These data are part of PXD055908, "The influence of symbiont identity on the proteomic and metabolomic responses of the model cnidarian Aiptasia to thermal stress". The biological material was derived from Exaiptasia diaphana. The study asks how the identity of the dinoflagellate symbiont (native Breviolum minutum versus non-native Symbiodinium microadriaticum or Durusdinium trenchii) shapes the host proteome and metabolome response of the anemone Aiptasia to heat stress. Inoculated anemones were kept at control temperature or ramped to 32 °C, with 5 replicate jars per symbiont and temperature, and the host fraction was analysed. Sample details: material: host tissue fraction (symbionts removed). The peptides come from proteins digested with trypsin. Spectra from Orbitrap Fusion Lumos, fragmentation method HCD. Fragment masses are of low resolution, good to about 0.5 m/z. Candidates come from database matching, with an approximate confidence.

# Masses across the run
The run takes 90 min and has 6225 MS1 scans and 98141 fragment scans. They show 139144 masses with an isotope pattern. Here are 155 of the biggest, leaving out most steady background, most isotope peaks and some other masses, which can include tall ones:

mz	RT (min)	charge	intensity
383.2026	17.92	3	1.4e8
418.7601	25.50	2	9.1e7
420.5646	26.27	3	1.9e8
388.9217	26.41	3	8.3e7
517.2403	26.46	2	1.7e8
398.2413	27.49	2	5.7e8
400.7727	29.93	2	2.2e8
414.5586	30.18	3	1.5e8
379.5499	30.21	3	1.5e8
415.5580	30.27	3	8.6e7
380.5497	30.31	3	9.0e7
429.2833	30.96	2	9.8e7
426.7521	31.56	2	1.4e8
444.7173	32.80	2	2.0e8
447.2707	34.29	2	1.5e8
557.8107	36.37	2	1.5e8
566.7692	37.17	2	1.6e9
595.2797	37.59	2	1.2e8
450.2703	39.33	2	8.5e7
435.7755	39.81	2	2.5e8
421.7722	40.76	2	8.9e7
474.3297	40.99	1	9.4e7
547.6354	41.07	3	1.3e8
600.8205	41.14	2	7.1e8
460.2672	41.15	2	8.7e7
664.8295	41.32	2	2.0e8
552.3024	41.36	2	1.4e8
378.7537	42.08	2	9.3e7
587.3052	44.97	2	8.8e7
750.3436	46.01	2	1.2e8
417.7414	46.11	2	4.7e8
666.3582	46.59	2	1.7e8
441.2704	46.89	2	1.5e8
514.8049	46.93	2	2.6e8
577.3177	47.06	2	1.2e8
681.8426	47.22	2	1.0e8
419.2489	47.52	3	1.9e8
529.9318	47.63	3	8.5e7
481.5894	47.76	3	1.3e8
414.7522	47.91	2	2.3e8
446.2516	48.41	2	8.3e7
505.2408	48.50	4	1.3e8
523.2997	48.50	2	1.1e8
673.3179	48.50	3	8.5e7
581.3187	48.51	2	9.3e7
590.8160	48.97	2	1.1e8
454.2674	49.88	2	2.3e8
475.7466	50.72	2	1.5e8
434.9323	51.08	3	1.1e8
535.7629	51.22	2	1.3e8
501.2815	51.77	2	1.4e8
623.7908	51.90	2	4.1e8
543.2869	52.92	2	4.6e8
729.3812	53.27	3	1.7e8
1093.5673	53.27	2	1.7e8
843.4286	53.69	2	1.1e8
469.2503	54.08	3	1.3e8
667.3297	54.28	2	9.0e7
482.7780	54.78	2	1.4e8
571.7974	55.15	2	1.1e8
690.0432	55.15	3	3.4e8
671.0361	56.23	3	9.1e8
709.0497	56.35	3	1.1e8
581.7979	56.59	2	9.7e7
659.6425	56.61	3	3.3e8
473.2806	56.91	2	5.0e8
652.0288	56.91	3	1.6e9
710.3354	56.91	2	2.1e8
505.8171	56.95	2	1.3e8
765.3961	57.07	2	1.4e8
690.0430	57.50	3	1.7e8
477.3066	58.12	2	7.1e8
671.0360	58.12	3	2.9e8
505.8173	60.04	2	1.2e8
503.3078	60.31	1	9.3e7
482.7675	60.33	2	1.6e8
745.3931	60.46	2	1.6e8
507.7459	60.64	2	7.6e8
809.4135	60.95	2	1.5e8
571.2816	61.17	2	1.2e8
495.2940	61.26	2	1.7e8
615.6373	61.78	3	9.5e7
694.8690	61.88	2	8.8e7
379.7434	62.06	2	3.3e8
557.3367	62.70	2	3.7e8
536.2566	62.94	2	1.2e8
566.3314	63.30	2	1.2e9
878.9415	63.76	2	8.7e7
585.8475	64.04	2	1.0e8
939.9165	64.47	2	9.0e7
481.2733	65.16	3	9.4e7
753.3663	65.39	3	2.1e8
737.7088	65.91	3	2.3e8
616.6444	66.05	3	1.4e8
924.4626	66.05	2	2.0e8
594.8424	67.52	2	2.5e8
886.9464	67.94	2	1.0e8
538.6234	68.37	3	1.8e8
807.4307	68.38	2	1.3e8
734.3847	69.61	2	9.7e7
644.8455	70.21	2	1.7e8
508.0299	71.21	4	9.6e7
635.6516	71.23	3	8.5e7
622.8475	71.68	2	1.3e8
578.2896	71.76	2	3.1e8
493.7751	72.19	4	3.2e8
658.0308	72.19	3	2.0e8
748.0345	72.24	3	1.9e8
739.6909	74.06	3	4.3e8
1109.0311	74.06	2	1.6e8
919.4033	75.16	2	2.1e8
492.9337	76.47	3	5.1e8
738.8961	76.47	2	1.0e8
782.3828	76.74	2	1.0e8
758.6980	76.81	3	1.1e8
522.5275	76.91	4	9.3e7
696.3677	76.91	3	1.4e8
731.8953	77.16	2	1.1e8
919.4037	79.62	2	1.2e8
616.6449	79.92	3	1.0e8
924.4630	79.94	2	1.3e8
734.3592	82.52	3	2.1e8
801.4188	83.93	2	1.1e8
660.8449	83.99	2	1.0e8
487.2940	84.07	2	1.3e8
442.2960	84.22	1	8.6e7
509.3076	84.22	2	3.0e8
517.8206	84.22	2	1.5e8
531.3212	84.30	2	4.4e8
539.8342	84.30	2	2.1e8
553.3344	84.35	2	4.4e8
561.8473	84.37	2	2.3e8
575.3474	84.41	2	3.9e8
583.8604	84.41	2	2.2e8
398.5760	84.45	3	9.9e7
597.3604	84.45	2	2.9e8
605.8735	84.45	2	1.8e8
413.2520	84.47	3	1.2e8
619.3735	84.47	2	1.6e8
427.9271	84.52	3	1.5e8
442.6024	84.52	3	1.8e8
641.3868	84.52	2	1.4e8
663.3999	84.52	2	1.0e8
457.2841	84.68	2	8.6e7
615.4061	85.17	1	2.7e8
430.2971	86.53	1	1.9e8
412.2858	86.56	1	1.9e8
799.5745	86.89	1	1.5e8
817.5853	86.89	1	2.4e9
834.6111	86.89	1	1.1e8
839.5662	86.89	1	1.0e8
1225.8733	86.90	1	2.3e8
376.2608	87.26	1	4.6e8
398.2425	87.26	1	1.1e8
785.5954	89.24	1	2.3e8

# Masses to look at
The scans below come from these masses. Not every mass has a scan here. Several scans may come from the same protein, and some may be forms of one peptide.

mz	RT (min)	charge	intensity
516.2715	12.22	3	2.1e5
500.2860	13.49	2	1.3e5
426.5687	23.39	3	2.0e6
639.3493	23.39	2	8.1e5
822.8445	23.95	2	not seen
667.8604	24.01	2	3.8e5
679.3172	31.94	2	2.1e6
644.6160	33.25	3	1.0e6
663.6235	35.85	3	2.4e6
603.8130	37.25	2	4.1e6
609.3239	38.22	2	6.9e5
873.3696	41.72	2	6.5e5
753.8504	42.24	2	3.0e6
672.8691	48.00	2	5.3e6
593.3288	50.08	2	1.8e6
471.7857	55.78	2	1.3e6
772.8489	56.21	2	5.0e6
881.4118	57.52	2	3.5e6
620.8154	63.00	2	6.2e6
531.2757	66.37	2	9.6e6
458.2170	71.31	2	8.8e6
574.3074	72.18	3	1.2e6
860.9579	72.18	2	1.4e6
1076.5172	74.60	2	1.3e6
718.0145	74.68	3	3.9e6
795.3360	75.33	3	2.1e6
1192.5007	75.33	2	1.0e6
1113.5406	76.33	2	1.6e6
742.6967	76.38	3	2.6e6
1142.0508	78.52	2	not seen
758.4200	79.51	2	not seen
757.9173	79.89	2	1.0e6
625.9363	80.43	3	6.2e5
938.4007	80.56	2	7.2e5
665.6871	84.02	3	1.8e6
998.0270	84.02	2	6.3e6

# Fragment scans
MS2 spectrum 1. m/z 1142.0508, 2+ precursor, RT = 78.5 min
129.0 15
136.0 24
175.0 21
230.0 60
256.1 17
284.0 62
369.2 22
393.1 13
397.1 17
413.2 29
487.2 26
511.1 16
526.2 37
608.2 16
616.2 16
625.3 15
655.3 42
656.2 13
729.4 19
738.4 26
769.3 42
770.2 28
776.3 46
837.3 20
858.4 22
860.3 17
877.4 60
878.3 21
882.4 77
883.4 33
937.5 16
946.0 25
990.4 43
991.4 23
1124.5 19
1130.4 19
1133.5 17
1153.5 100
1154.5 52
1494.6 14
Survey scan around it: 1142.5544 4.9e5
Leading candidate: D[Carbamidomethyl]GYPADINNIYLTSGASEGIR
Conf.: 25%
Close rivals: [Carbamidomethyl]-DGYPADINNIYLTSGASEGIR (15%)
Too few site-determining ions to place the modification firmly.
Source protein: alanine transaminase (A0A913XAF4), if the peptide is right
Annotation (best match):
mz,ion
136.0,immonium Y
175.0,y1
230.0,b2
393.1,b3
776.3,y8
860.3,y9-NH3
877.4,y9
878.3,y9 isotope
946.0,y18++
990.4,y10
991.4,y10 isotope
1130.4,b10
1153.5,y11
1154.5,y11 isotope
1494.6,y14

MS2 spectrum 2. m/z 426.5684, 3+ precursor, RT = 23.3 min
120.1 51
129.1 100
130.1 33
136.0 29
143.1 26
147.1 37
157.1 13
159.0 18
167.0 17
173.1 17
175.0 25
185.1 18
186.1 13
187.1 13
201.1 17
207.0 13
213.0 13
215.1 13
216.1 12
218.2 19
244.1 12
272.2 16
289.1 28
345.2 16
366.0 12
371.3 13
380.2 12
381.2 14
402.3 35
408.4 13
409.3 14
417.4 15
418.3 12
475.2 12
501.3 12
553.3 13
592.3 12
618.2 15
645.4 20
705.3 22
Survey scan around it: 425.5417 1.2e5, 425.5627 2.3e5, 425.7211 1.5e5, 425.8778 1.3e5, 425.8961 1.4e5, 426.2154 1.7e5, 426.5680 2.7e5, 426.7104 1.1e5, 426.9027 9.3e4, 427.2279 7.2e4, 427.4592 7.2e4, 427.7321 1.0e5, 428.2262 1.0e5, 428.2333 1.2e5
Leading candidate: KC[Carbamidomethyl]SVTNSVIAAK
Conf.: 99%
Source protein: 40S ribosomal protein S21 (A0A913WTC3)
Annotation:
mz,ion
129.1,y1-H2O
147.1,y1
201.1,y2-NH3
218.2,y2
272.2,y3-NH3 or b2-NH3
289.1,b2 or y3
380.2,b7-H2O++
402.3,y4
475.2,b4
501.3,y5

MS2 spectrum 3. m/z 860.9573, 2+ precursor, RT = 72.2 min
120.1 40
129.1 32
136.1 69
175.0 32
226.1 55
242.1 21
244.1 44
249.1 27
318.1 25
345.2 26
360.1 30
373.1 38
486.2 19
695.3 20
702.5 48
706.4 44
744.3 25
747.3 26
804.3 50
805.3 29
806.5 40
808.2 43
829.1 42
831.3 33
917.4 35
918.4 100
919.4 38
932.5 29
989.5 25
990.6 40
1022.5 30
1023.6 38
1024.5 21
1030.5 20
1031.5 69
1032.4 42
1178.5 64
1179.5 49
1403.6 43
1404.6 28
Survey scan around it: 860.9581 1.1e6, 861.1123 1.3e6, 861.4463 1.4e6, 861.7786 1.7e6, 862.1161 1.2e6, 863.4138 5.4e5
Leading candidate: LGM[Oxidation]PQFLSSGAQSLLR
Conf.: 99%
Source protein: Ribosomal protein S6 kinase (A0A913WXJ0)
Annotation:
mz,ion
120.1,immonium F
175.0,y1
318.1,b3
702.5,y13++
744.3,y7
804.3,y15++
831.3,y8
918.4,y9
919.4,y9 isotope
1031.5,y10
1032.4,y10 isotope
1178.5,y11
1179.5,y11 isotope
1403.6,y13
1404.6,y13 isotope

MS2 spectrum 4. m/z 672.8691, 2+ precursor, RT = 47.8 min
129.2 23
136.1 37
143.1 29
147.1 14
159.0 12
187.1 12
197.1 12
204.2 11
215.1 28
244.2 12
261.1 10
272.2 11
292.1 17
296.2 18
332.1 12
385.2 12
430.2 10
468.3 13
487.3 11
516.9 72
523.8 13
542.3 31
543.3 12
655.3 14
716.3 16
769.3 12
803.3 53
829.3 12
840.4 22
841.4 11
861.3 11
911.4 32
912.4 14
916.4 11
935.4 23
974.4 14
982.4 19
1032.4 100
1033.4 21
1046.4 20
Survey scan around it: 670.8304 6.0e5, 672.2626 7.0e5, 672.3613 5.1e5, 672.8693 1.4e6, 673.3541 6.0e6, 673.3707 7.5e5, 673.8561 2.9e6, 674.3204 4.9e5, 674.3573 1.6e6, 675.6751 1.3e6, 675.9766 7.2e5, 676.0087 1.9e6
Leading candidate: AAYQAANLPIAGGK
Conf.: 99%
Source protein: Uncharacterized protein (A0A913WT70)
Annotation:
mz,ion
136.1,immonium Y
143.1,b2
147.1,y1
187.1,y2-NH3
204.2,y2
261.1,y3
332.1,y4
385.2,y8++
487.3,b5-H2O
542.3,y6
543.3,y6 isotope
655.3,y7
769.3,y8
803.3,b8
840.4,y9
841.4,y9 isotope
911.4,y10
912.4,y10 isotope

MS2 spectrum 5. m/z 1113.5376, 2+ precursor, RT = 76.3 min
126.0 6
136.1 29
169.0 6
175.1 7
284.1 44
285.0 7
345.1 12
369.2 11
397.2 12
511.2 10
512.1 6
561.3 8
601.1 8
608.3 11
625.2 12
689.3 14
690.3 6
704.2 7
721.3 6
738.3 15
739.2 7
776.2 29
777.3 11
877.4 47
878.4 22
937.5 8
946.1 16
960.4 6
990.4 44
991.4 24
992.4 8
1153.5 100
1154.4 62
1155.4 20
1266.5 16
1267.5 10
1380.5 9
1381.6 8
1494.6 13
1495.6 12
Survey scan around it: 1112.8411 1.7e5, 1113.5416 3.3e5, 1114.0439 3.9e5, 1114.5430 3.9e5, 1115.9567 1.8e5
Leading candidate: DGYPADINNIYLTSGASEGIR
Conf.: 99%
Source protein: alanine transaminase (A0A913XAF4)
Annotation:
mz,ion
136.1,immonium Y
175.1,y1
345.1,y3
561.3,y5
601.1,b6-H2O
689.3,y7
690.3,y7 isotope
704.2,a7
776.2,y8
777.3,y8 isotope
877.4,y9
878.4,y9 isotope
946.1,y18++
960.4,b9
990.4,y10
991.4,y10 isotope
1153.5,y11
1154.4,y11 isotope
1266.5,y12
1267.5,y12 isotope
1380.5,y13
1381.6,y13 isotope
1494.6,y14
1495.6,y14 isotope

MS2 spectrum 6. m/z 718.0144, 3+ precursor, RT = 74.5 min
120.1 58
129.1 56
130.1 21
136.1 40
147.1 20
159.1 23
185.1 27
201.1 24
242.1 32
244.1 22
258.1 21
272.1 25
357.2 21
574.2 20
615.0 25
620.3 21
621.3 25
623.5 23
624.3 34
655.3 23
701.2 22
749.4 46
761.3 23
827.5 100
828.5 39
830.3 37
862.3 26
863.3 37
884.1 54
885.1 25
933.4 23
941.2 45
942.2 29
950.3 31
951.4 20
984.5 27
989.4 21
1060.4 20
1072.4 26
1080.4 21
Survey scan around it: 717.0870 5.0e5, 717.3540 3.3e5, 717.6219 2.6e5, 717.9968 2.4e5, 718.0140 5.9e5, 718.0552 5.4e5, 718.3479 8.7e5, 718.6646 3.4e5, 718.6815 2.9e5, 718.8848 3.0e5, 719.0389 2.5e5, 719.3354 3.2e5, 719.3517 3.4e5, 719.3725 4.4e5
Leading candidate: no peptide assigned

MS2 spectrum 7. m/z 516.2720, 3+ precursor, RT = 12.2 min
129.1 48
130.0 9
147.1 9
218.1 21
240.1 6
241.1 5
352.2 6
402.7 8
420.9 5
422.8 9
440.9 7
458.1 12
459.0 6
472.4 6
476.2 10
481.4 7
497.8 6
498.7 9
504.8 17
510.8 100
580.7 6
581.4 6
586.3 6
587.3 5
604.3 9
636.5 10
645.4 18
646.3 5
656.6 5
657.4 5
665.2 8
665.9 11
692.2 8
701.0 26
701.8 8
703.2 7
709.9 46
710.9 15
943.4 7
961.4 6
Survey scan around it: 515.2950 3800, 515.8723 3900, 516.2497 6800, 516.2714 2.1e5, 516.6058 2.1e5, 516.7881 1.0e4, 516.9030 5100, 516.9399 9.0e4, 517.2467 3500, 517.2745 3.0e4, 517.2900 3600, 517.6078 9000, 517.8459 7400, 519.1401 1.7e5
Leading candidate: [Carbamidomethyl]-ASELEKELEKGEK
Conf.: 60%
Close rivals: ASE[Carbamidomethyl]LEKELEKGEK (15%)
Too few site-determining ions to place the modification firmly.
Source protein: alanine transaminase (A0A913XAF4), if the peptide is right
Annotation (best match):
mz,ion
129.1,b1 or y1-H2O
147.1,y1
352.2,y6++
422.8,b7++
458.1,b4
636.5,b11++
657.4,y11-H2O++
692.2,b12-H2O++ or b12-NH3++
701.0,b12++ or y12-H2O++
703.2,y6
709.9,y12++

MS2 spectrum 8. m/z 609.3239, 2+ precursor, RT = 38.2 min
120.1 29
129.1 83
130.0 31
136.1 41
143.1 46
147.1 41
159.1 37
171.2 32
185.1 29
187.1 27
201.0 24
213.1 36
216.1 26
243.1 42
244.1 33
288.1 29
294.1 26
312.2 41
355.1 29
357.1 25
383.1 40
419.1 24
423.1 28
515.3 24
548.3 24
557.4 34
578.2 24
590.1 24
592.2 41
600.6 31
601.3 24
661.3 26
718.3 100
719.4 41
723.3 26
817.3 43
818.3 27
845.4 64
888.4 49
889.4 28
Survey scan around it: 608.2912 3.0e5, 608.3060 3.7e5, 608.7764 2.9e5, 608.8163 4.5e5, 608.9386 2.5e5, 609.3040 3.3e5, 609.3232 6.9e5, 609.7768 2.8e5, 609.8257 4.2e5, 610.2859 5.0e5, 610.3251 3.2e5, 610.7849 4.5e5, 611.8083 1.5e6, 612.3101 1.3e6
Leading candidate: ETVAVGLENTGK
Conf.: 99%
Source protein: 15-oxoprostaglandin 13-reductase (A0A913WW40)
Annotation:
mz,ion
129.1,y1-H2O
147.1,y1
187.1,y2-NH3
213.1,b2-H2O
288.1,y3-NH3
312.2,b3-H2O
383.1,b4-H2O
419.1,y4
548.3,y5
600.6,p-H2O++
661.3,y6
718.3,y7
719.4,y7 isotope
817.3,y8
818.3,y8 isotope
888.4,y9
889.4,y9 isotope

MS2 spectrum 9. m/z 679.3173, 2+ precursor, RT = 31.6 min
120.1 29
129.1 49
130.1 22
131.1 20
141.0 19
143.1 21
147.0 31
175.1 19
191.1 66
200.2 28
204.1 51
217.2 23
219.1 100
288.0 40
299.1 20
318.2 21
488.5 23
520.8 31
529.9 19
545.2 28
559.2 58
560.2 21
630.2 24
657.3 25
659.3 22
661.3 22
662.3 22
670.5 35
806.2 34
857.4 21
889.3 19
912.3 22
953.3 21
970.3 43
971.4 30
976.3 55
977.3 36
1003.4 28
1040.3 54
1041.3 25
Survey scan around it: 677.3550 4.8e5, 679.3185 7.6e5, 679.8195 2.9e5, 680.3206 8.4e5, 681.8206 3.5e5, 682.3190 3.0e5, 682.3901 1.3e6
Leading candidate: AFVSM[Oxidation]M[Oxidation]NGGNIGK
Conf.: 99%
Source protein: 15-oxoprostaglandin 13-reductase (A0A913WW40)
Annotation:
mz,ion
120.1,immonium F
129.1,y1-H2O
147.0,y1
191.1,a2
204.1,y2
219.1,b2
299.1,y3-H2O
318.2,b3
520.8,y10++
545.2,y6
659.3,y7
670.5,p-H2O++
806.2,y8
953.3,y9
1040.3,y10

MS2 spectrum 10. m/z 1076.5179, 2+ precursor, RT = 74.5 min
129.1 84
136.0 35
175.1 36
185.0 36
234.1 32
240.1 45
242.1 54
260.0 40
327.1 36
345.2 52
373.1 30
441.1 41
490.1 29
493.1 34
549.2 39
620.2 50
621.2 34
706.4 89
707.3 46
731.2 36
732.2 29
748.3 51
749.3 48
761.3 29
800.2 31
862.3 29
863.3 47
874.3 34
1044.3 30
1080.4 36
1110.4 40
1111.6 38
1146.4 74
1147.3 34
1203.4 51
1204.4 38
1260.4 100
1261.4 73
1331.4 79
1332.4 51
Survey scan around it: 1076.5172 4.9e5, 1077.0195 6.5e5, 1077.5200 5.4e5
Leading candidate: IGEGTYSLAGGPWDQASDLSK
Conf.: 99%
Source protein: Ribosomal protein S6 kinase (A0A913WXJ0)
Annotation:
mz,ion
129.1,y1-H2O
136.0,immonium Y
234.1,y2
549.2,y5
620.2,y6
748.3,y7
863.3,y8
874.3,b9-H2O
1146.4,y10
1147.3,y10 isotope
1203.4,y11
1204.4,y11 isotope
1260.4,y12
1261.4,y12 isotope
1331.4,y13
1332.4,y13 isotope

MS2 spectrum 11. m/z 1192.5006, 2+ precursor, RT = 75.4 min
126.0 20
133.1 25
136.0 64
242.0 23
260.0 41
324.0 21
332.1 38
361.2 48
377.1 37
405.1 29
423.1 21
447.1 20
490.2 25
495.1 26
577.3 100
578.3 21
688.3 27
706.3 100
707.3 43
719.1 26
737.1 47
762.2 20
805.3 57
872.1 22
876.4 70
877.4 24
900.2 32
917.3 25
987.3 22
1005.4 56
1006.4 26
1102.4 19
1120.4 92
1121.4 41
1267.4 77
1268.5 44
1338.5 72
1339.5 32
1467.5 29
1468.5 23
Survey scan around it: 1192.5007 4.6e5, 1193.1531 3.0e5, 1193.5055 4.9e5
Leading candidate: GDSYC[Carbamidomethyl]GNYEAFDEAVESETLK
Conf.: 99%
Source protein: SH3 domain-binding glutamic acid-rich-like protein (A0A913X8Q7)
Annotation:
mz,ion
136.0,immonium Y
242.0,y2-H2O or b3-H2O
260.0,b3 or y2
361.2,y3
405.1,b4-H2O
423.1,b4
490.2,y4
577.3,y5
578.3,y5 isotope
688.3,y6-H2O
706.3,y6
707.3,y6 isotope
737.1,b7-NH3
805.3,y7
876.4,y8
877.4,y8 isotope
900.2,b8-NH3
917.3,b8
987.3,y9-H2O
1005.4,y9
1006.4,y9 isotope
1102.4,y10-H2O
1120.4,y10
1121.4,y10 isotope
1267.4,y11
1268.5,y11 isotope
1338.5,y12
1339.5,y12 isotope
1467.5,y13
1468.5,y13 isotope

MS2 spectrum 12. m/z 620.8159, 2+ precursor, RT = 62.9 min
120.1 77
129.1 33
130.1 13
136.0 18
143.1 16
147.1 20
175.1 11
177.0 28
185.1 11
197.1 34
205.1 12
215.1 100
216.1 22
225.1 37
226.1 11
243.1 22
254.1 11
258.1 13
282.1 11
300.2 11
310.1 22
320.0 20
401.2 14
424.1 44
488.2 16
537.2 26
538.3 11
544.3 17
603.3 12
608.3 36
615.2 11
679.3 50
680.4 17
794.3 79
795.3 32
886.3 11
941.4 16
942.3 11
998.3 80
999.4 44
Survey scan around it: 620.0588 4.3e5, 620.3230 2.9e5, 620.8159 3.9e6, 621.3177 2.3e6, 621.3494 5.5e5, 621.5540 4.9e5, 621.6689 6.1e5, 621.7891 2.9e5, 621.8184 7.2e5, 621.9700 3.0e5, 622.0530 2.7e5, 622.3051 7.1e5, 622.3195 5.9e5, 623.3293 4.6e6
Leading candidate: ELGFDAAINYK
Conf.: 99%
Source protein: 15-oxoprostaglandin 13-reductase (A0A913WW40)
Annotation:
mz,ion
120.1,immonium F
129.1,y1-H2O
136.0,immonium Y
147.1,y1
215.1,a2
225.1,b2-H2O
243.1,b2
282.1,b3-H2O
300.2,b3
310.1,y2
424.1,y3
537.2,y4
538.3,y4 isotope
608.3,y5
615.2,b6-H2O
679.3,y6
680.4,y6 isotope
794.3,y7
795.3,y7 isotope
941.4,y8
942.3,y8 isotope
998.3,y9
999.4,y9 isotope

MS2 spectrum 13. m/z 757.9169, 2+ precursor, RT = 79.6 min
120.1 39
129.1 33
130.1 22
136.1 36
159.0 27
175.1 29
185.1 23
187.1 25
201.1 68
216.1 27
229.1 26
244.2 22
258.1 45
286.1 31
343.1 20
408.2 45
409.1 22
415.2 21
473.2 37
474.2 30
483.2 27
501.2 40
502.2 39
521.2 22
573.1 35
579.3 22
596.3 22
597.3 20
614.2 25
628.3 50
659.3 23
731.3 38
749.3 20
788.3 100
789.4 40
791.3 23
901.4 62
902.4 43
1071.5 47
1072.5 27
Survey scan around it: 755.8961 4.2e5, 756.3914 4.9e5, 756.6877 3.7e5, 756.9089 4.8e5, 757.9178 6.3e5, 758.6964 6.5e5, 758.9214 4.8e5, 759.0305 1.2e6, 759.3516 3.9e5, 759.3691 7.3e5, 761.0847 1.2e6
Leading candidate: DINTGLIGPLITC[Carbamidomethyl]K
Conf.: 99%
Source protein: Hephaestin-like protein 1 (A0A913XNT6)
Annotation:
mz,ion
201.1,a2
229.1,b2
343.1,b3
408.2,y3
483.2,b5-H2O
501.2,b5
521.2,y4
596.3,b6-H2O
614.2,b6
731.3,y6
788.3,y7
789.4,y7 isotope
901.4,y8
902.4,y8 isotope
1071.5,y10
1072.5,y10 isotope

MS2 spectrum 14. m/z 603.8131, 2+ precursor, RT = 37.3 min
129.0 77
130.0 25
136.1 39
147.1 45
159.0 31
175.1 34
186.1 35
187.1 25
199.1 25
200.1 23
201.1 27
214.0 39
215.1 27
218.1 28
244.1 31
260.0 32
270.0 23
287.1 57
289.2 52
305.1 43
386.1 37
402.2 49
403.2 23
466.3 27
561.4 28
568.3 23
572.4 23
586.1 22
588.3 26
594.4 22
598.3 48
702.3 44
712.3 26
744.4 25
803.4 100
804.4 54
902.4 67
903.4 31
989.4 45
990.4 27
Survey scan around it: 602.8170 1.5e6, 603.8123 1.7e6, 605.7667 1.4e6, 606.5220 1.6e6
Leading candidate: [Carbamidomethyl]-C[Carbamidomethyl]SVTNSVIAAK
Conf.: 75%
Source protein: 40S ribosomal protein S21 (A0A913WTC3), if the peptide is right
Annotation:
mz,ion
129.0,y1-H2O
147.1,y1
201.1,y2-NH3
218.1,y2 or b1
287.1,b2-H2O
289.2,y3
305.1,b2
386.1,b3-H2O
402.2,y4
588.3,y6
702.3,y7
803.4,y8
804.4,y8 isotope
902.4,y9
903.4,y9 isotope
989.4,y10 or b9

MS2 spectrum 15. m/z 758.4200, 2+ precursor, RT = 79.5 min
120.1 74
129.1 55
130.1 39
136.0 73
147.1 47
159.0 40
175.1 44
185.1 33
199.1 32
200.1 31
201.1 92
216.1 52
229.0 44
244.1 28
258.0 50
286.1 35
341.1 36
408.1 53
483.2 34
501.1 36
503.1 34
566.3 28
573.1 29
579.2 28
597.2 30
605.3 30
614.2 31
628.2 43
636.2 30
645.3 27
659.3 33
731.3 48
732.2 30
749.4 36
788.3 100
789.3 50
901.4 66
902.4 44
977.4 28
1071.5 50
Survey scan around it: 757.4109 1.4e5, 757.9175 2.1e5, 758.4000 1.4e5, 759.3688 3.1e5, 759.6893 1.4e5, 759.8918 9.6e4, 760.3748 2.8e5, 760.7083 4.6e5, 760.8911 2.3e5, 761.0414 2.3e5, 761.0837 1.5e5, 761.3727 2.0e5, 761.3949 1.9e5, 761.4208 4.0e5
Leading candidate: DINTGLIGPLITC[Carbamidomethyl]K as its M+1 isotope
Conf.: 99%
Source protein: Hephaestin-like protein 1 (A0A913XNT6)
Annotation:
mz,ion
147.1,y1
201.1,a2
229.0,b2
408.1,y3
483.2,b5-H2O
501.1,b5
597.2,b6-NH3
614.2,b6
731.3,y6
732.2,y6 isotope
788.3,y7
789.3,y7 isotope
901.4,y8
902.4,y8 isotope
977.4,b10-NH3
1071.5,y10

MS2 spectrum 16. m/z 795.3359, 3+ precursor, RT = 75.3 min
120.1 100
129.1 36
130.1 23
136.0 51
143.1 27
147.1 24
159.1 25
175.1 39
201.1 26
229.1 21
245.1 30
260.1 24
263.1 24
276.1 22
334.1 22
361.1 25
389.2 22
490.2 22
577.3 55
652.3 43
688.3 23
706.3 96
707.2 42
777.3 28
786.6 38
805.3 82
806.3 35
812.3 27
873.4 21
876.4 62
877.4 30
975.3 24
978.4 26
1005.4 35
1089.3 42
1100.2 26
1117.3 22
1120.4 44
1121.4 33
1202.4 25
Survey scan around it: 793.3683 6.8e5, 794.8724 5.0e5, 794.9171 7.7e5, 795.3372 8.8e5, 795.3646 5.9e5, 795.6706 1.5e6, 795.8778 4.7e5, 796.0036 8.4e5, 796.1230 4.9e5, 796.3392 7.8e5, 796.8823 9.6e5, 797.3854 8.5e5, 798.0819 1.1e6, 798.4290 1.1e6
Same neutral mass as scan 11, at another charge and at about the same time. Shared peaks include that scan's y3, y4, y5, y6, y7, y8, y9 and y10.
Leading candidate: GDSYC[Carbamidomethyl]GNYEAFDEAVESETLK
Conf.: 99%
Source protein: SH3 domain-binding glutamic acid-rich-like protein (A0A913X8Q7)
Annotation:
mz,ion
120.1,immonium F
136.0,immonium Y
147.1,y1
260.1,y2
361.1,y3
490.2,y4
577.3,y5
688.3,y6-H2O
706.3,y6
707.2,y6 isotope
805.3,y7
806.3,y7 isotope
873.4,y15++
876.4,y8
877.4,y8 isotope
1005.4,y9
1100.2,b10-NH3
1117.3,b10
1120.4,y10
1121.4,y10 isotope

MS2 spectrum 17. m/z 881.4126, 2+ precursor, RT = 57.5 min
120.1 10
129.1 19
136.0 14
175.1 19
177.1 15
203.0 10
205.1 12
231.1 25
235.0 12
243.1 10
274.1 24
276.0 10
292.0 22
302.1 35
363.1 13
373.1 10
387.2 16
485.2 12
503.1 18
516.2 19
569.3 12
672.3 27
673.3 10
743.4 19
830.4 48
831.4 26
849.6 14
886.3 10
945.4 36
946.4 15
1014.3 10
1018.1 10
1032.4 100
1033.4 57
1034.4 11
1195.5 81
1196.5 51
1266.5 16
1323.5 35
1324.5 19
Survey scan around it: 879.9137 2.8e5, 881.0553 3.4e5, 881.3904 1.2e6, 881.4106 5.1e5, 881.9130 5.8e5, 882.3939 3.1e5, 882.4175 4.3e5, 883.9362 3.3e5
Leading candidate: GFSM[Oxidation]GAYSDSAGVEVIR
Conf.: 99%
Source protein: alanine transaminase (A0A913XAF4)
Annotation:
mz,ion
120.1,immonium F
136.0,immonium Y
175.1,y1
177.1,a2
205.1,b2
274.1,b3-H2O
292.0,b3
387.2,y3
516.2,y4
672.3,y6
673.3,y6 isotope
743.4,y7
830.4,y8
831.4,y8 isotope
945.4,y9
946.4,y9 isotope
1032.4,y10
1033.4,y10 isotope
1195.5,y11
1196.5,y11 isotope
1266.5,y12
1323.5,y13
1324.5,y13 isotope

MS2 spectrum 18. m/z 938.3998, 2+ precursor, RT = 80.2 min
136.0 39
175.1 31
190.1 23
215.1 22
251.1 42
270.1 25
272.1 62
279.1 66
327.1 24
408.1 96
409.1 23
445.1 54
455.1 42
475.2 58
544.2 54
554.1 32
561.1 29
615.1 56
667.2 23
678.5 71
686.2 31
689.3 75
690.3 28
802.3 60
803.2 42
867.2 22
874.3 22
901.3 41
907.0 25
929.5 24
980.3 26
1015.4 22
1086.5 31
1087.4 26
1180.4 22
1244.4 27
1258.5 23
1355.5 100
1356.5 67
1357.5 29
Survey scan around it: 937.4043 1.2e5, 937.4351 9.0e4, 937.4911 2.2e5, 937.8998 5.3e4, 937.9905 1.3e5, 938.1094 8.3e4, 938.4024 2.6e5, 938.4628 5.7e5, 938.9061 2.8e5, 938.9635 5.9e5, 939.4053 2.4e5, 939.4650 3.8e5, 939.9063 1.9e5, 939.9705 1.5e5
Leading candidate: [Acetyl]-M[Oxidation]QNEAGDYVDM[Oxidation]YLPR
Conf.: 99%
Source protein: 40S ribosomal protein S21 (A0A913WTC3)
Annotation:
mz,ion
136.0,immonium Y
175.1,y1
190.1,b1
272.1,y2
455.1,y7++
544.2,b4-NH3
561.1,b4
615.1,b5-NH3
689.3,b6
690.3,b6 isotope
929.5,p-H2O++
1244.4,y10

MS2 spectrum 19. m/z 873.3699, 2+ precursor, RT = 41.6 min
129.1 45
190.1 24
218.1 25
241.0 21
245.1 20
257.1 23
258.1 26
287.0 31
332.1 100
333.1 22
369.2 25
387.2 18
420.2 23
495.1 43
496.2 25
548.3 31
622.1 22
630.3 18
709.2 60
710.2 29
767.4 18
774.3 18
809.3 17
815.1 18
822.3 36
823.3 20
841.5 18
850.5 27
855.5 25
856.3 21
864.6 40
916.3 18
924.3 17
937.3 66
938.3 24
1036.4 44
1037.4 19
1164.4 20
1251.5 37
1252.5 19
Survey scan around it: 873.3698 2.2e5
Leading candidate: [Carbamidomethyl]-C[Carbamidomethyl]NYSQVDISSDSDAK
Conf.: 70%
Source protein: SH3 domain-binding glutamic acid-rich-like protein (A0A913X8Q7), if the peptide is right
Annotation:
mz,ion
129.1,y1-H2O
190.1,a1
218.1,y2 or b1
332.1,b2
333.1,y3
420.2,y4
495.1,b3
622.1,y6
709.2,y7
710.2,b5
809.3,b6
822.3,y8
823.3,y8 isotope
864.6,p-H2O++
924.3,b7
937.3,y9
938.3,y9 isotope
1036.4,y10
1164.4,y11
1251.5,y12
1252.5,y12 isotope

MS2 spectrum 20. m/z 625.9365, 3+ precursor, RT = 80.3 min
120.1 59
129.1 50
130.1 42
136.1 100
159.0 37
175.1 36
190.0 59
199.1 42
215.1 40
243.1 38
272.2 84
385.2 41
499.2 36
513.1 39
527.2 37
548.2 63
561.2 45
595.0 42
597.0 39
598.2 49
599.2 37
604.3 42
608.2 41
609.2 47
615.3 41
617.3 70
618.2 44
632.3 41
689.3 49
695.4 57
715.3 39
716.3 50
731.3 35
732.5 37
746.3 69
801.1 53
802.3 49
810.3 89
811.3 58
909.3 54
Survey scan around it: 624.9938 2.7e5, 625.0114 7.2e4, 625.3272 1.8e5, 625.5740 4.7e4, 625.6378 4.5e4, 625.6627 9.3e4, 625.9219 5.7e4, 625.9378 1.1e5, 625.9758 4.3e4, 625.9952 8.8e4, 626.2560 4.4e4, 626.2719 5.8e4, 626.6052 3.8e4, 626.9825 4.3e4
Same neutral mass as scan 18, in a different charge state and at about the same time. Shared peaks include scan 18's b1, b4, b6, y1 and y2.
Leading candidate: [Acetyl]-M[Oxidation]QNEAGDYVDM[Oxidation]YLPR
Conf.: 99%
Source protein: 40S ribosomal protein S21 (A0A913WTC3)
Annotation:
mz,ion
136.1,immonium Y
175.1,y1
190.0,b1
272.2,y2
385.2,y3
548.2,y4
561.2,b4
632.3,b5
689.3,b6
695.4,y5
746.3,b12++
810.3,y6
811.3,y6 isotope
909.3,y7

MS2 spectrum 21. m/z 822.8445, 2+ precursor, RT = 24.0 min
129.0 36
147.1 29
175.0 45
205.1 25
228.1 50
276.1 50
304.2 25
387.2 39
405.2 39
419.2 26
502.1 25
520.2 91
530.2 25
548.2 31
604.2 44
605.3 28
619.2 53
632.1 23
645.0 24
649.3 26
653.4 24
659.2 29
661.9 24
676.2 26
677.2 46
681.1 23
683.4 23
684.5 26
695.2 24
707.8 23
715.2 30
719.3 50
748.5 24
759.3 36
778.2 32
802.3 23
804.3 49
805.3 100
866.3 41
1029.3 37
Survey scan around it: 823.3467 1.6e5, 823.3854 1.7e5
Leading candidate: LNEGSDYM[Oxidation]DGSNGAAK
Conf.: 90%
Source protein: Hephaestin-like protein 1 (A0A913XNT6)
Annotation:
mz,ion
129.0,y1-H2O
147.1,y1
228.1,b2
530.2,y6-NH3
604.2,y7
645.0,y13++
719.3,y8
866.3,y9
1029.3,y10

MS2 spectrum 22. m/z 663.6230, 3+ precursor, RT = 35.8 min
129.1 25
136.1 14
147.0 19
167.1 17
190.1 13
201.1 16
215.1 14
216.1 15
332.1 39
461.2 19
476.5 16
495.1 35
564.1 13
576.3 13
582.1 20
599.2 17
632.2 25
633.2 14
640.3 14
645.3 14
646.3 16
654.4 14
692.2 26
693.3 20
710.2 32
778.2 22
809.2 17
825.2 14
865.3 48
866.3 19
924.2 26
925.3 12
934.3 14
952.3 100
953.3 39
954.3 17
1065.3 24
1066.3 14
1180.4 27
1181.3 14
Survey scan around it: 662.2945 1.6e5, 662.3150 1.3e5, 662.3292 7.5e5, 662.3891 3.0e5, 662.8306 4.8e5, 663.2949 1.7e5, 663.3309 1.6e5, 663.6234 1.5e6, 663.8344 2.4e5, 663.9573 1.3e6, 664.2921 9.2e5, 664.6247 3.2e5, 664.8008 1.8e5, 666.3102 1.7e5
Leading candidate: [Carbamidomethyl]-C[Carbamidomethyl]NYSQVDISSDSDAKDK
Conf.: 75%
Source protein: SH3 domain-binding glutamic acid-rich-like protein (A0A913X8Q7), if the peptide is right
Annotation:
mz,ion
129.1,y1-H2O
136.1,immonium Y
147.0,y1
190.1,a1
332.1,b2 or y6++
461.2,y4
476.5,y9++
495.1,b3
564.1,b4-H2O
576.3,y5
582.1,b4
640.3,y12++
645.3,y6-H2O
646.3,y6-NH3
692.2,b5-H2O
710.2,b5
778.2,y7
809.2,b6
865.3,y8
866.3,y8 isotope
924.2,b7
925.3,b7 isotope
934.3,y9-H2O
952.3,y9
953.3,y9 isotope
1065.3,y10
1066.3,y10 isotope
1180.4,y11
1181.3,y11 isotope

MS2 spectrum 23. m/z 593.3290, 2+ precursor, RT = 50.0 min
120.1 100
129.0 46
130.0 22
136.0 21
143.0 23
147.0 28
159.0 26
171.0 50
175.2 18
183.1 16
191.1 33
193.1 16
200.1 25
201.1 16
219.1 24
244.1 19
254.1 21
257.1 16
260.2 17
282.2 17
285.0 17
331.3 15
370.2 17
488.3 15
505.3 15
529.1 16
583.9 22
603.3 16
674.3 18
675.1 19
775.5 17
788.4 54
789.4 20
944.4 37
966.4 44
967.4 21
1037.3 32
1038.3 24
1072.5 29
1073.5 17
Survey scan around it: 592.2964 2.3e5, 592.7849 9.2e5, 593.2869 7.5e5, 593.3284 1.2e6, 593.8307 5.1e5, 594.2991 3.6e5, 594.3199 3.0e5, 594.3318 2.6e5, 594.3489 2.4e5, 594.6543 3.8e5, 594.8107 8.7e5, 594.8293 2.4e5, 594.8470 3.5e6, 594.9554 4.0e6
Leading candidate: LGAGVNGIEDIK
Conf.: 99%
Source protein: Ribosomal protein S6 kinase (A0A913WXJ0)
Annotation:
mz,ion
129.0,y1-H2O
143.0,a2
147.0,y1
171.0,b2
260.2,y2
370.2,a5
674.3,y6
788.4,y7
789.4,y7 isotope
944.4,y9
1072.5,y11
1073.5,y11 isotope

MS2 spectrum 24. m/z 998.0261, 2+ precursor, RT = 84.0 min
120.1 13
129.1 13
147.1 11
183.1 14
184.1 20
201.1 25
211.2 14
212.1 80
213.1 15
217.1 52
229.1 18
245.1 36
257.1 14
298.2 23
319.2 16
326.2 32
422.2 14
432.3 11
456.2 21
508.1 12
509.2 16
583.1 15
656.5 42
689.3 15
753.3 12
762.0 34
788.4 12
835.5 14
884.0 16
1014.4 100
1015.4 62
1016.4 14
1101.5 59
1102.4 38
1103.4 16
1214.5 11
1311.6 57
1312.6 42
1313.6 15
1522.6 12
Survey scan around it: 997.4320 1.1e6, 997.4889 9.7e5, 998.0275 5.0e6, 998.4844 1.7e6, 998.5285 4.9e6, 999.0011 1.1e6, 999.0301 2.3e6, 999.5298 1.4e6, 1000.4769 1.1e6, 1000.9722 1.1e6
Leading candidate: DIPFPNPLSPEVQEIATK
Conf.: 99%
Source protein: 15-oxoprostaglandin 13-reductase (A0A913WW40)
Annotation:
mz,ion
120.1,immonium F
147.1,y1
201.1,a2
229.1,b2
298.2,a3
319.2,y3
326.2,b3
432.3,y4
508.1,y9++
656.5,y12++
689.3,y6
753.3,a7
762.0,y14++
788.4,y7
835.5,y15++
884.0,y16++
1014.4,y9
1015.4,y9 isotope
1101.5,y10
1102.4,y10 isotope
1214.5,y11
1311.6,y12
1312.6,y12 isotope
1522.6,y14

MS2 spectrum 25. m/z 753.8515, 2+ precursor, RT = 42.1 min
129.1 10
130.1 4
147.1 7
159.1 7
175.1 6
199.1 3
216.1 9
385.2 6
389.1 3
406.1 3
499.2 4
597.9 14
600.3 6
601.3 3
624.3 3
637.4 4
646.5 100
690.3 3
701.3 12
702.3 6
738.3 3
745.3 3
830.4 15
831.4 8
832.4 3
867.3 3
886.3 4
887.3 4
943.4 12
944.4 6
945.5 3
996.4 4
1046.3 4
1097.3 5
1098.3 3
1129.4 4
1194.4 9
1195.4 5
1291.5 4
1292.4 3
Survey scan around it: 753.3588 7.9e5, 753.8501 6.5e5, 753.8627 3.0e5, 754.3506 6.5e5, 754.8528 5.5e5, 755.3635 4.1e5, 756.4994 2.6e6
Leading candidate: TNPPTEENFAC[Carbamidomethyl]VK
Conf.: 99%
Source protein: 15-oxoprostaglandin 13-reductase (A0A913WW40)
Annotation:
mz,ion
129.1,y1-H2O
147.1,y1
199.1,b2-NH3
216.1,b2
389.1,y3-NH3
406.1,y3
597.9,y10++
624.3,y5
646.5,y11++
738.3,y6
867.3,y7
996.4,y8
1097.3,y9
1098.3,y9 isotope
1194.4,y10
1195.4,y10 isotope
1291.5,y11
1292.4,y11 isotope

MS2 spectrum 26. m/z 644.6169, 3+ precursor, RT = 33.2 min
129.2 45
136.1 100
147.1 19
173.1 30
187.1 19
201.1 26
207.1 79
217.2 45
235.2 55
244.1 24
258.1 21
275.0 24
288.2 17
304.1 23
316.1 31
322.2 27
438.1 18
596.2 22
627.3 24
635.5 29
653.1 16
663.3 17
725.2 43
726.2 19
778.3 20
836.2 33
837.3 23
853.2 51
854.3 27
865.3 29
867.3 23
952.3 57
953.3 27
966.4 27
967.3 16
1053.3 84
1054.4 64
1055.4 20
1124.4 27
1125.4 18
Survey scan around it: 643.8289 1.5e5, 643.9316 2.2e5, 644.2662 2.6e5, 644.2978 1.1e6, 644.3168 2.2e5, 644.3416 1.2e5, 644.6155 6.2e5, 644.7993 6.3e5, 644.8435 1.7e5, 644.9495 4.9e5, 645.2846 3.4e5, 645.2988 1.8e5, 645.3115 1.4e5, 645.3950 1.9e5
Leading candidate: C[Carbamidomethyl]NYSQVDISSDSDAKDK
Conf.: 99%
Source protein: SH3 domain-binding glutamic acid-rich-like protein (A0A913X8Q7)
Annotation:
mz,ion
129.2,y1-H2O
136.1,immonium Y
147.1,y1
244.1,y2-H2O
258.1,b2-NH3
275.0,b2
438.1,b3
635.5,b11++
653.1,b5
663.3,y6
778.3,y7
836.2,b15++
865.3,y8
867.3,b7
952.3,y9
953.3,y9 isotope

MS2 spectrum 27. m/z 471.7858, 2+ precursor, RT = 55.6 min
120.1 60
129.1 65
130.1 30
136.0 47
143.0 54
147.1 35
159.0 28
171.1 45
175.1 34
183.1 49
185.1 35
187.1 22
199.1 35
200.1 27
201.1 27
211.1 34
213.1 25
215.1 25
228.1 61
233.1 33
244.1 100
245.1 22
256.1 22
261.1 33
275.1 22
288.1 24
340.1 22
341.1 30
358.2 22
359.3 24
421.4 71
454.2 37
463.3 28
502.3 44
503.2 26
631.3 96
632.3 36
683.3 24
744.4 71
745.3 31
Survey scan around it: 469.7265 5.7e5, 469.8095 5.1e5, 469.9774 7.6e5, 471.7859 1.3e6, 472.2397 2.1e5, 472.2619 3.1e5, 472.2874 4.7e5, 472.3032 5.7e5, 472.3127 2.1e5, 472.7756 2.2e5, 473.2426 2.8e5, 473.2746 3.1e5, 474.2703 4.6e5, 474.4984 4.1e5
Leading candidate: TPIETLLR
Conf.: 98%
Source protein: Uncharacterized protein (A0A913Y8V7)
Annotation:
mz,ion
171.1,a2
175.1,y1
199.1,b2
288.1,y2
421.4,y7++
502.3,y4
631.3,y5
632.3,y5 isotope
744.4,y6
745.3,y6 isotope

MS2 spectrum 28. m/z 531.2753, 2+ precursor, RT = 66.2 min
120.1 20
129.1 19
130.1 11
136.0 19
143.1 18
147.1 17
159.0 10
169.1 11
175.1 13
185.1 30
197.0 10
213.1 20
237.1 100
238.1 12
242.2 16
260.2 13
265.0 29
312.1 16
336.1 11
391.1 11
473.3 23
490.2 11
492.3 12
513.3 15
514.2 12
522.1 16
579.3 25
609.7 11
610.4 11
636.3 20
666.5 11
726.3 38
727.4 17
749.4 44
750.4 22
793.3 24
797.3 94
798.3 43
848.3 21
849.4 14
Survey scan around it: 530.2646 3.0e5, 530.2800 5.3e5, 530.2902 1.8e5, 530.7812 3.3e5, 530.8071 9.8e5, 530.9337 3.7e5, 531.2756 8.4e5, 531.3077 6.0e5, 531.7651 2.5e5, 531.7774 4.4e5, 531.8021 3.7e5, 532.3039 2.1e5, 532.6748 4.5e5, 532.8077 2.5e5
Leading candidate: TYAFSGFLR
Conf.: 90%
Source protein: 40S ribosomal protein S21 (A0A913WTC3)
Annotation:
mz,ion
120.1,immonium F
136.0,immonium Y
175.1,y1
237.1,a2
265.0,b2
336.1,b3
492.3,y4
522.1,p-H2O++
579.3,y5
726.3,y6
727.4,y6 isotope
797.3,y7
798.3,y7 isotope

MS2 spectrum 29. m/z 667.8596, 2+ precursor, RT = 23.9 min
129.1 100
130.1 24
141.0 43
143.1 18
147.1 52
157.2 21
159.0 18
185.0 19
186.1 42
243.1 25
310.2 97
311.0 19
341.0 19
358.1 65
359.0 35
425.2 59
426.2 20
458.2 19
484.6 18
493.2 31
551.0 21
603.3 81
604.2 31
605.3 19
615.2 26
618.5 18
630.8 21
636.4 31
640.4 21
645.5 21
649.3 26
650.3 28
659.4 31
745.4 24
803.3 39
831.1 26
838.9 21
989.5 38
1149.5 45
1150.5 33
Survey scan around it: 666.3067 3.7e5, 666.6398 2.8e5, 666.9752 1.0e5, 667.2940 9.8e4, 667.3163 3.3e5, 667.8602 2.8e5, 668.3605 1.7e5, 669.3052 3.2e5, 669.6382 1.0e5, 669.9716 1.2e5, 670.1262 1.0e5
Leading candidate: K[Carbamidomethyl]C[Carbamidomethyl]SVTNSVIAAK
Conf.: 25%
Close rivals: [Carbamidomethyl]-KC[Carbamidomethyl]SVTNSVIAAK (15%)
Too few site-determining ions to place the modification firmly.
Source protein: 40S ribosomal protein S21 (A0A913WTC3), if the peptide is right
Annotation (best match):
mz,ion
129.1,y1-H2O
147.1,y1
615.2,b5-H2O
803.3,y8
989.5,y10
1149.5,y11
1150.5,y11 isotope

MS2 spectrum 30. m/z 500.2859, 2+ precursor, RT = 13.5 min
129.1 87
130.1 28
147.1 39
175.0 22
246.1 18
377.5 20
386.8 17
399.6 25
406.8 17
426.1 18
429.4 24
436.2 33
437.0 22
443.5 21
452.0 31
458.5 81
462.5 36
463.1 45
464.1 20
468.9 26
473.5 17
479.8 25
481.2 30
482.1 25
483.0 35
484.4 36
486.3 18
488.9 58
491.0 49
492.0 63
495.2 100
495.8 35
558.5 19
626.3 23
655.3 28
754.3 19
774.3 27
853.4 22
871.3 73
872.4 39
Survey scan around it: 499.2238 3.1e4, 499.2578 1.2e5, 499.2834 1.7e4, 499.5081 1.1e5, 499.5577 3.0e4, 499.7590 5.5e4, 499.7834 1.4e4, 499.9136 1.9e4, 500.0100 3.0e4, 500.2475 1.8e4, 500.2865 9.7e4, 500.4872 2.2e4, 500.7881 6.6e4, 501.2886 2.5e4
Leading candidate: KPYEHVVK
Conf.: 98%
Source protein: alanine transaminase (A0A913XAF4)
Annotation:
mz,ion
129.1,y1-H2O
147.1,y1
246.1,y2
436.2,y7++
491.0,p-H2O++
655.3,b5
754.3,b6
774.3,y6
853.4,b7
871.3,y7
872.4,y7 isotope

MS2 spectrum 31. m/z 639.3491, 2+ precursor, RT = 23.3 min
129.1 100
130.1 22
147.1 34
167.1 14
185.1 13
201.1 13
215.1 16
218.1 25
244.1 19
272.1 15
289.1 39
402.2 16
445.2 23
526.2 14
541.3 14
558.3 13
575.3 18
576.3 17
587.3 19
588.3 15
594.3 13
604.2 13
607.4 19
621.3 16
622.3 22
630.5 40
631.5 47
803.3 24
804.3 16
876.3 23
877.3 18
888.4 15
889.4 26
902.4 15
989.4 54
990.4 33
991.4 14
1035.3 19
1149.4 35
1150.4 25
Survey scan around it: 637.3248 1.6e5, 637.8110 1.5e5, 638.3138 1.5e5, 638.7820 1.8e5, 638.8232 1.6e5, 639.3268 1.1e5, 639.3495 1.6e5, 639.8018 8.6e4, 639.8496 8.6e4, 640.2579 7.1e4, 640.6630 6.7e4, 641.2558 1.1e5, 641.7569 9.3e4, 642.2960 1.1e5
Same neutral mass as scan 2, at another charge and at about the same time. Shared peaks include that scan's y1, y2 and y4.
Leading candidate: KC[Carbamidomethyl]SVTNSVIAAK
Conf.: 99%
Source protein: 40S ribosomal protein S21 (A0A913WTC3)
Annotation:
mz,ion
129.1,y1-H2O
147.1,y1
201.1,y2-NH3
218.1,y2
272.1,b2-NH3 or y3-NH3
289.1,y3 or b2
402.2,y4
558.3,b5-H2O
575.3,y11++
576.3,b5
588.3,y6
630.5,p-H2O++
803.3,y8
804.3,y8 isotope
876.3,b8
902.4,y9
989.4,y10 or b9
1149.4,y11
1150.4,y11 isotope

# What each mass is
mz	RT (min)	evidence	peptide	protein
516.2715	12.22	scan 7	[Carbamidomethyl]-ASELEKELEKGEK (uncertain)	alanine transaminase (A0A913XAF4), if the peptide is right
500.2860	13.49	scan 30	KPYEHVVK	alanine transaminase (A0A913XAF4)
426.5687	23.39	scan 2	KC[Carbamidomethyl]SVTNSVIAAK	40S ribosomal protein S21 (A0A913WTC3)
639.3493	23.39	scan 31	KC[Carbamidomethyl]SVTNSVIAAK	40S ribosomal protein S21 (A0A913WTC3)
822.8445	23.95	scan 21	LNEGSDYM[Oxidation]DGSNGAAK	Hephaestin-like protein 1 (A0A913XNT6)
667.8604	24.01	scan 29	K[Carbamidomethyl]C[Carbamidomethyl]SVTNSVIAAK (only a guess)	40S ribosomal protein S21 (A0A913WTC3), if the peptide is right
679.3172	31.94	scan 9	AFVSM[Oxidation]M[Oxidation]NGGNIGK	15-oxoprostaglandin 13-reductase (A0A913WW40)
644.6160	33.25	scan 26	C[Carbamidomethyl]NYSQVDISSDSDAKDK	SH3 domain-binding glutamic acid-rich-like protein (A0A913X8Q7)
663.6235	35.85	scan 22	[Carbamidomethyl]-C[Carbamidomethyl]NYSQVDISSDSDAKDK (uncertain)	SH3 domain-binding glutamic acid-rich-like protein (A0A913X8Q7), if the peptide is right
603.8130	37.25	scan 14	[Carbamidomethyl]-C[Carbamidomethyl]SVTNSVIAAK (uncertain)	40S ribosomal protein S21 (A0A913WTC3), if the peptide is right
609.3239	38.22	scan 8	ETVAVGLENTGK	15-oxoprostaglandin 13-reductase (A0A913WW40)
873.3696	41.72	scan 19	[Carbamidomethyl]-C[Carbamidomethyl]NYSQVDISSDSDAK (uncertain)	SH3 domain-binding glutamic acid-rich-like protein (A0A913X8Q7), if the peptide is right
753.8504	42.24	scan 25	TNPPTEENFAC[Carbamidomethyl]VK	15-oxoprostaglandin 13-reductase (A0A913WW40)
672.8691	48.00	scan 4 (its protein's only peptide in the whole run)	AAYQAANLPIAGGK	Uncharacterized protein (A0A913WT70) (rests on one peptide)
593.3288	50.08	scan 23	LGAGVNGIEDIK	Ribosomal protein S6 kinase (A0A913WXJ0)
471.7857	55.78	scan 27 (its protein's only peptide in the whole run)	TPIETLLR	Uncharacterized protein (A0A913Y8V7) (rests on one peptide)
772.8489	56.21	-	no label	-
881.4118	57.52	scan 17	GFSM[Oxidation]GAYSDSAGVEVIR	alanine transaminase (A0A913XAF4)
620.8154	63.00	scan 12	ELGFDAAINYK	15-oxoprostaglandin 13-reductase (A0A913WW40)
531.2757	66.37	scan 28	TYAFSGFLR	40S ribosomal protein S21 (A0A913WTC3)
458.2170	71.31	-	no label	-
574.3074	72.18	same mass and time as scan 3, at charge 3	LGM[Oxidation]PQFLSSGAQSLLR	Ribosomal protein S6 kinase (A0A913WXJ0)
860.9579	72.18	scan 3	LGM[Oxidation]PQFLSSGAQSLLR	Ribosomal protein S6 kinase (A0A913WXJ0)
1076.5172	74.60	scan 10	IGEGTYSLAGGPWDQASDLSK	Ribosomal protein S6 kinase (A0A913WXJ0)
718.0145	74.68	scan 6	no label	-
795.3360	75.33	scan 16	GDSYC[Carbamidomethyl]GNYEAFDEAVESETLK	SH3 domain-binding glutamic acid-rich-like protein (A0A913X8Q7)
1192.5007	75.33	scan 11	GDSYC[Carbamidomethyl]GNYEAFDEAVESETLK	SH3 domain-binding glutamic acid-rich-like protein (A0A913X8Q7)
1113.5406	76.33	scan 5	DGYPADINNIYLTSGASEGIR	alanine transaminase (A0A913XAF4)
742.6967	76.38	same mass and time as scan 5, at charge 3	DGYPADINNIYLTSGASEGIR	alanine transaminase (A0A913XAF4)
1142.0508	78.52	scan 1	D[Carbamidomethyl]GYPADINNIYLTSGASEGIR (only a guess)	alanine transaminase (A0A913XAF4), if the peptide is right
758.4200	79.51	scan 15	DINTGLIGPLITC[Carbamidomethyl]K as its M+1 isotope	Hephaestin-like protein 1 (A0A913XNT6)
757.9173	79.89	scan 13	DINTGLIGPLITC[Carbamidomethyl]K	Hephaestin-like protein 1 (A0A913XNT6)
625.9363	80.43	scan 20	[Acetyl]-M[Oxidation]QNEAGDYVDM[Oxidation]YLPR	40S ribosomal protein S21 (A0A913WTC3)
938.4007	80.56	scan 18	[Acetyl]-M[Oxidation]QNEAGDYVDM[Oxidation]YLPR	40S ribosomal protein S21 (A0A913WTC3)
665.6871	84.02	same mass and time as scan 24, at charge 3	DIPFPNPLSPEVQEIATK	15-oxoprostaglandin 13-reductase (A0A913WW40)
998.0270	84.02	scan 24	DIPFPNPLSPEVQEIATK	15-oxoprostaglandin 13-reductase (A0A913WW40)

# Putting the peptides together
- Scans 2, 18, 20, 28 and 31: 3 peptides of 40S ribosomal protein S21 (A0A913WTC3). These scans cover residues 1-27 and 51-59 of its 84 residues. Scans 14 and 29 may belong here too.
- Scans 3, 10 and 23: 3 peptides of Ribosomal protein S6 kinase (A0A913WXJ0). These scans cover residues 276-291, 302-313 and 631-651 of its 737 residues.
- Scans 5, 17 and 30: 3 peptides of alanine transaminase (A0A913XAF4). These scans cover residues 79-86, 138-154 and 165-185 of its 517 residues. Scans 1 and 7 may belong here too.
- Scans 8, 9, 12, 24 and 25: 5 peptides of 15-oxoprostaglandin 13-reductase (A0A913WW40). These scans cover residues 17-29, 203-213, 267-284 and 321-345 of its 353 residues.
- Scans 11, 16 and 26: 2 peptides of SH3 domain-binding glutamic acid-rich-like protein (A0A913X8Q7). These scans cover residues 34-50 and 68-88 of its 93 residues. Scans 19 and 22 may belong here too.
- Scans 13, 15 and 21: 2 peptides of Hephaestin-like protein 1 (A0A913XNT6). These scans cover residues 203-216 and 850-865 of its 1121 residues.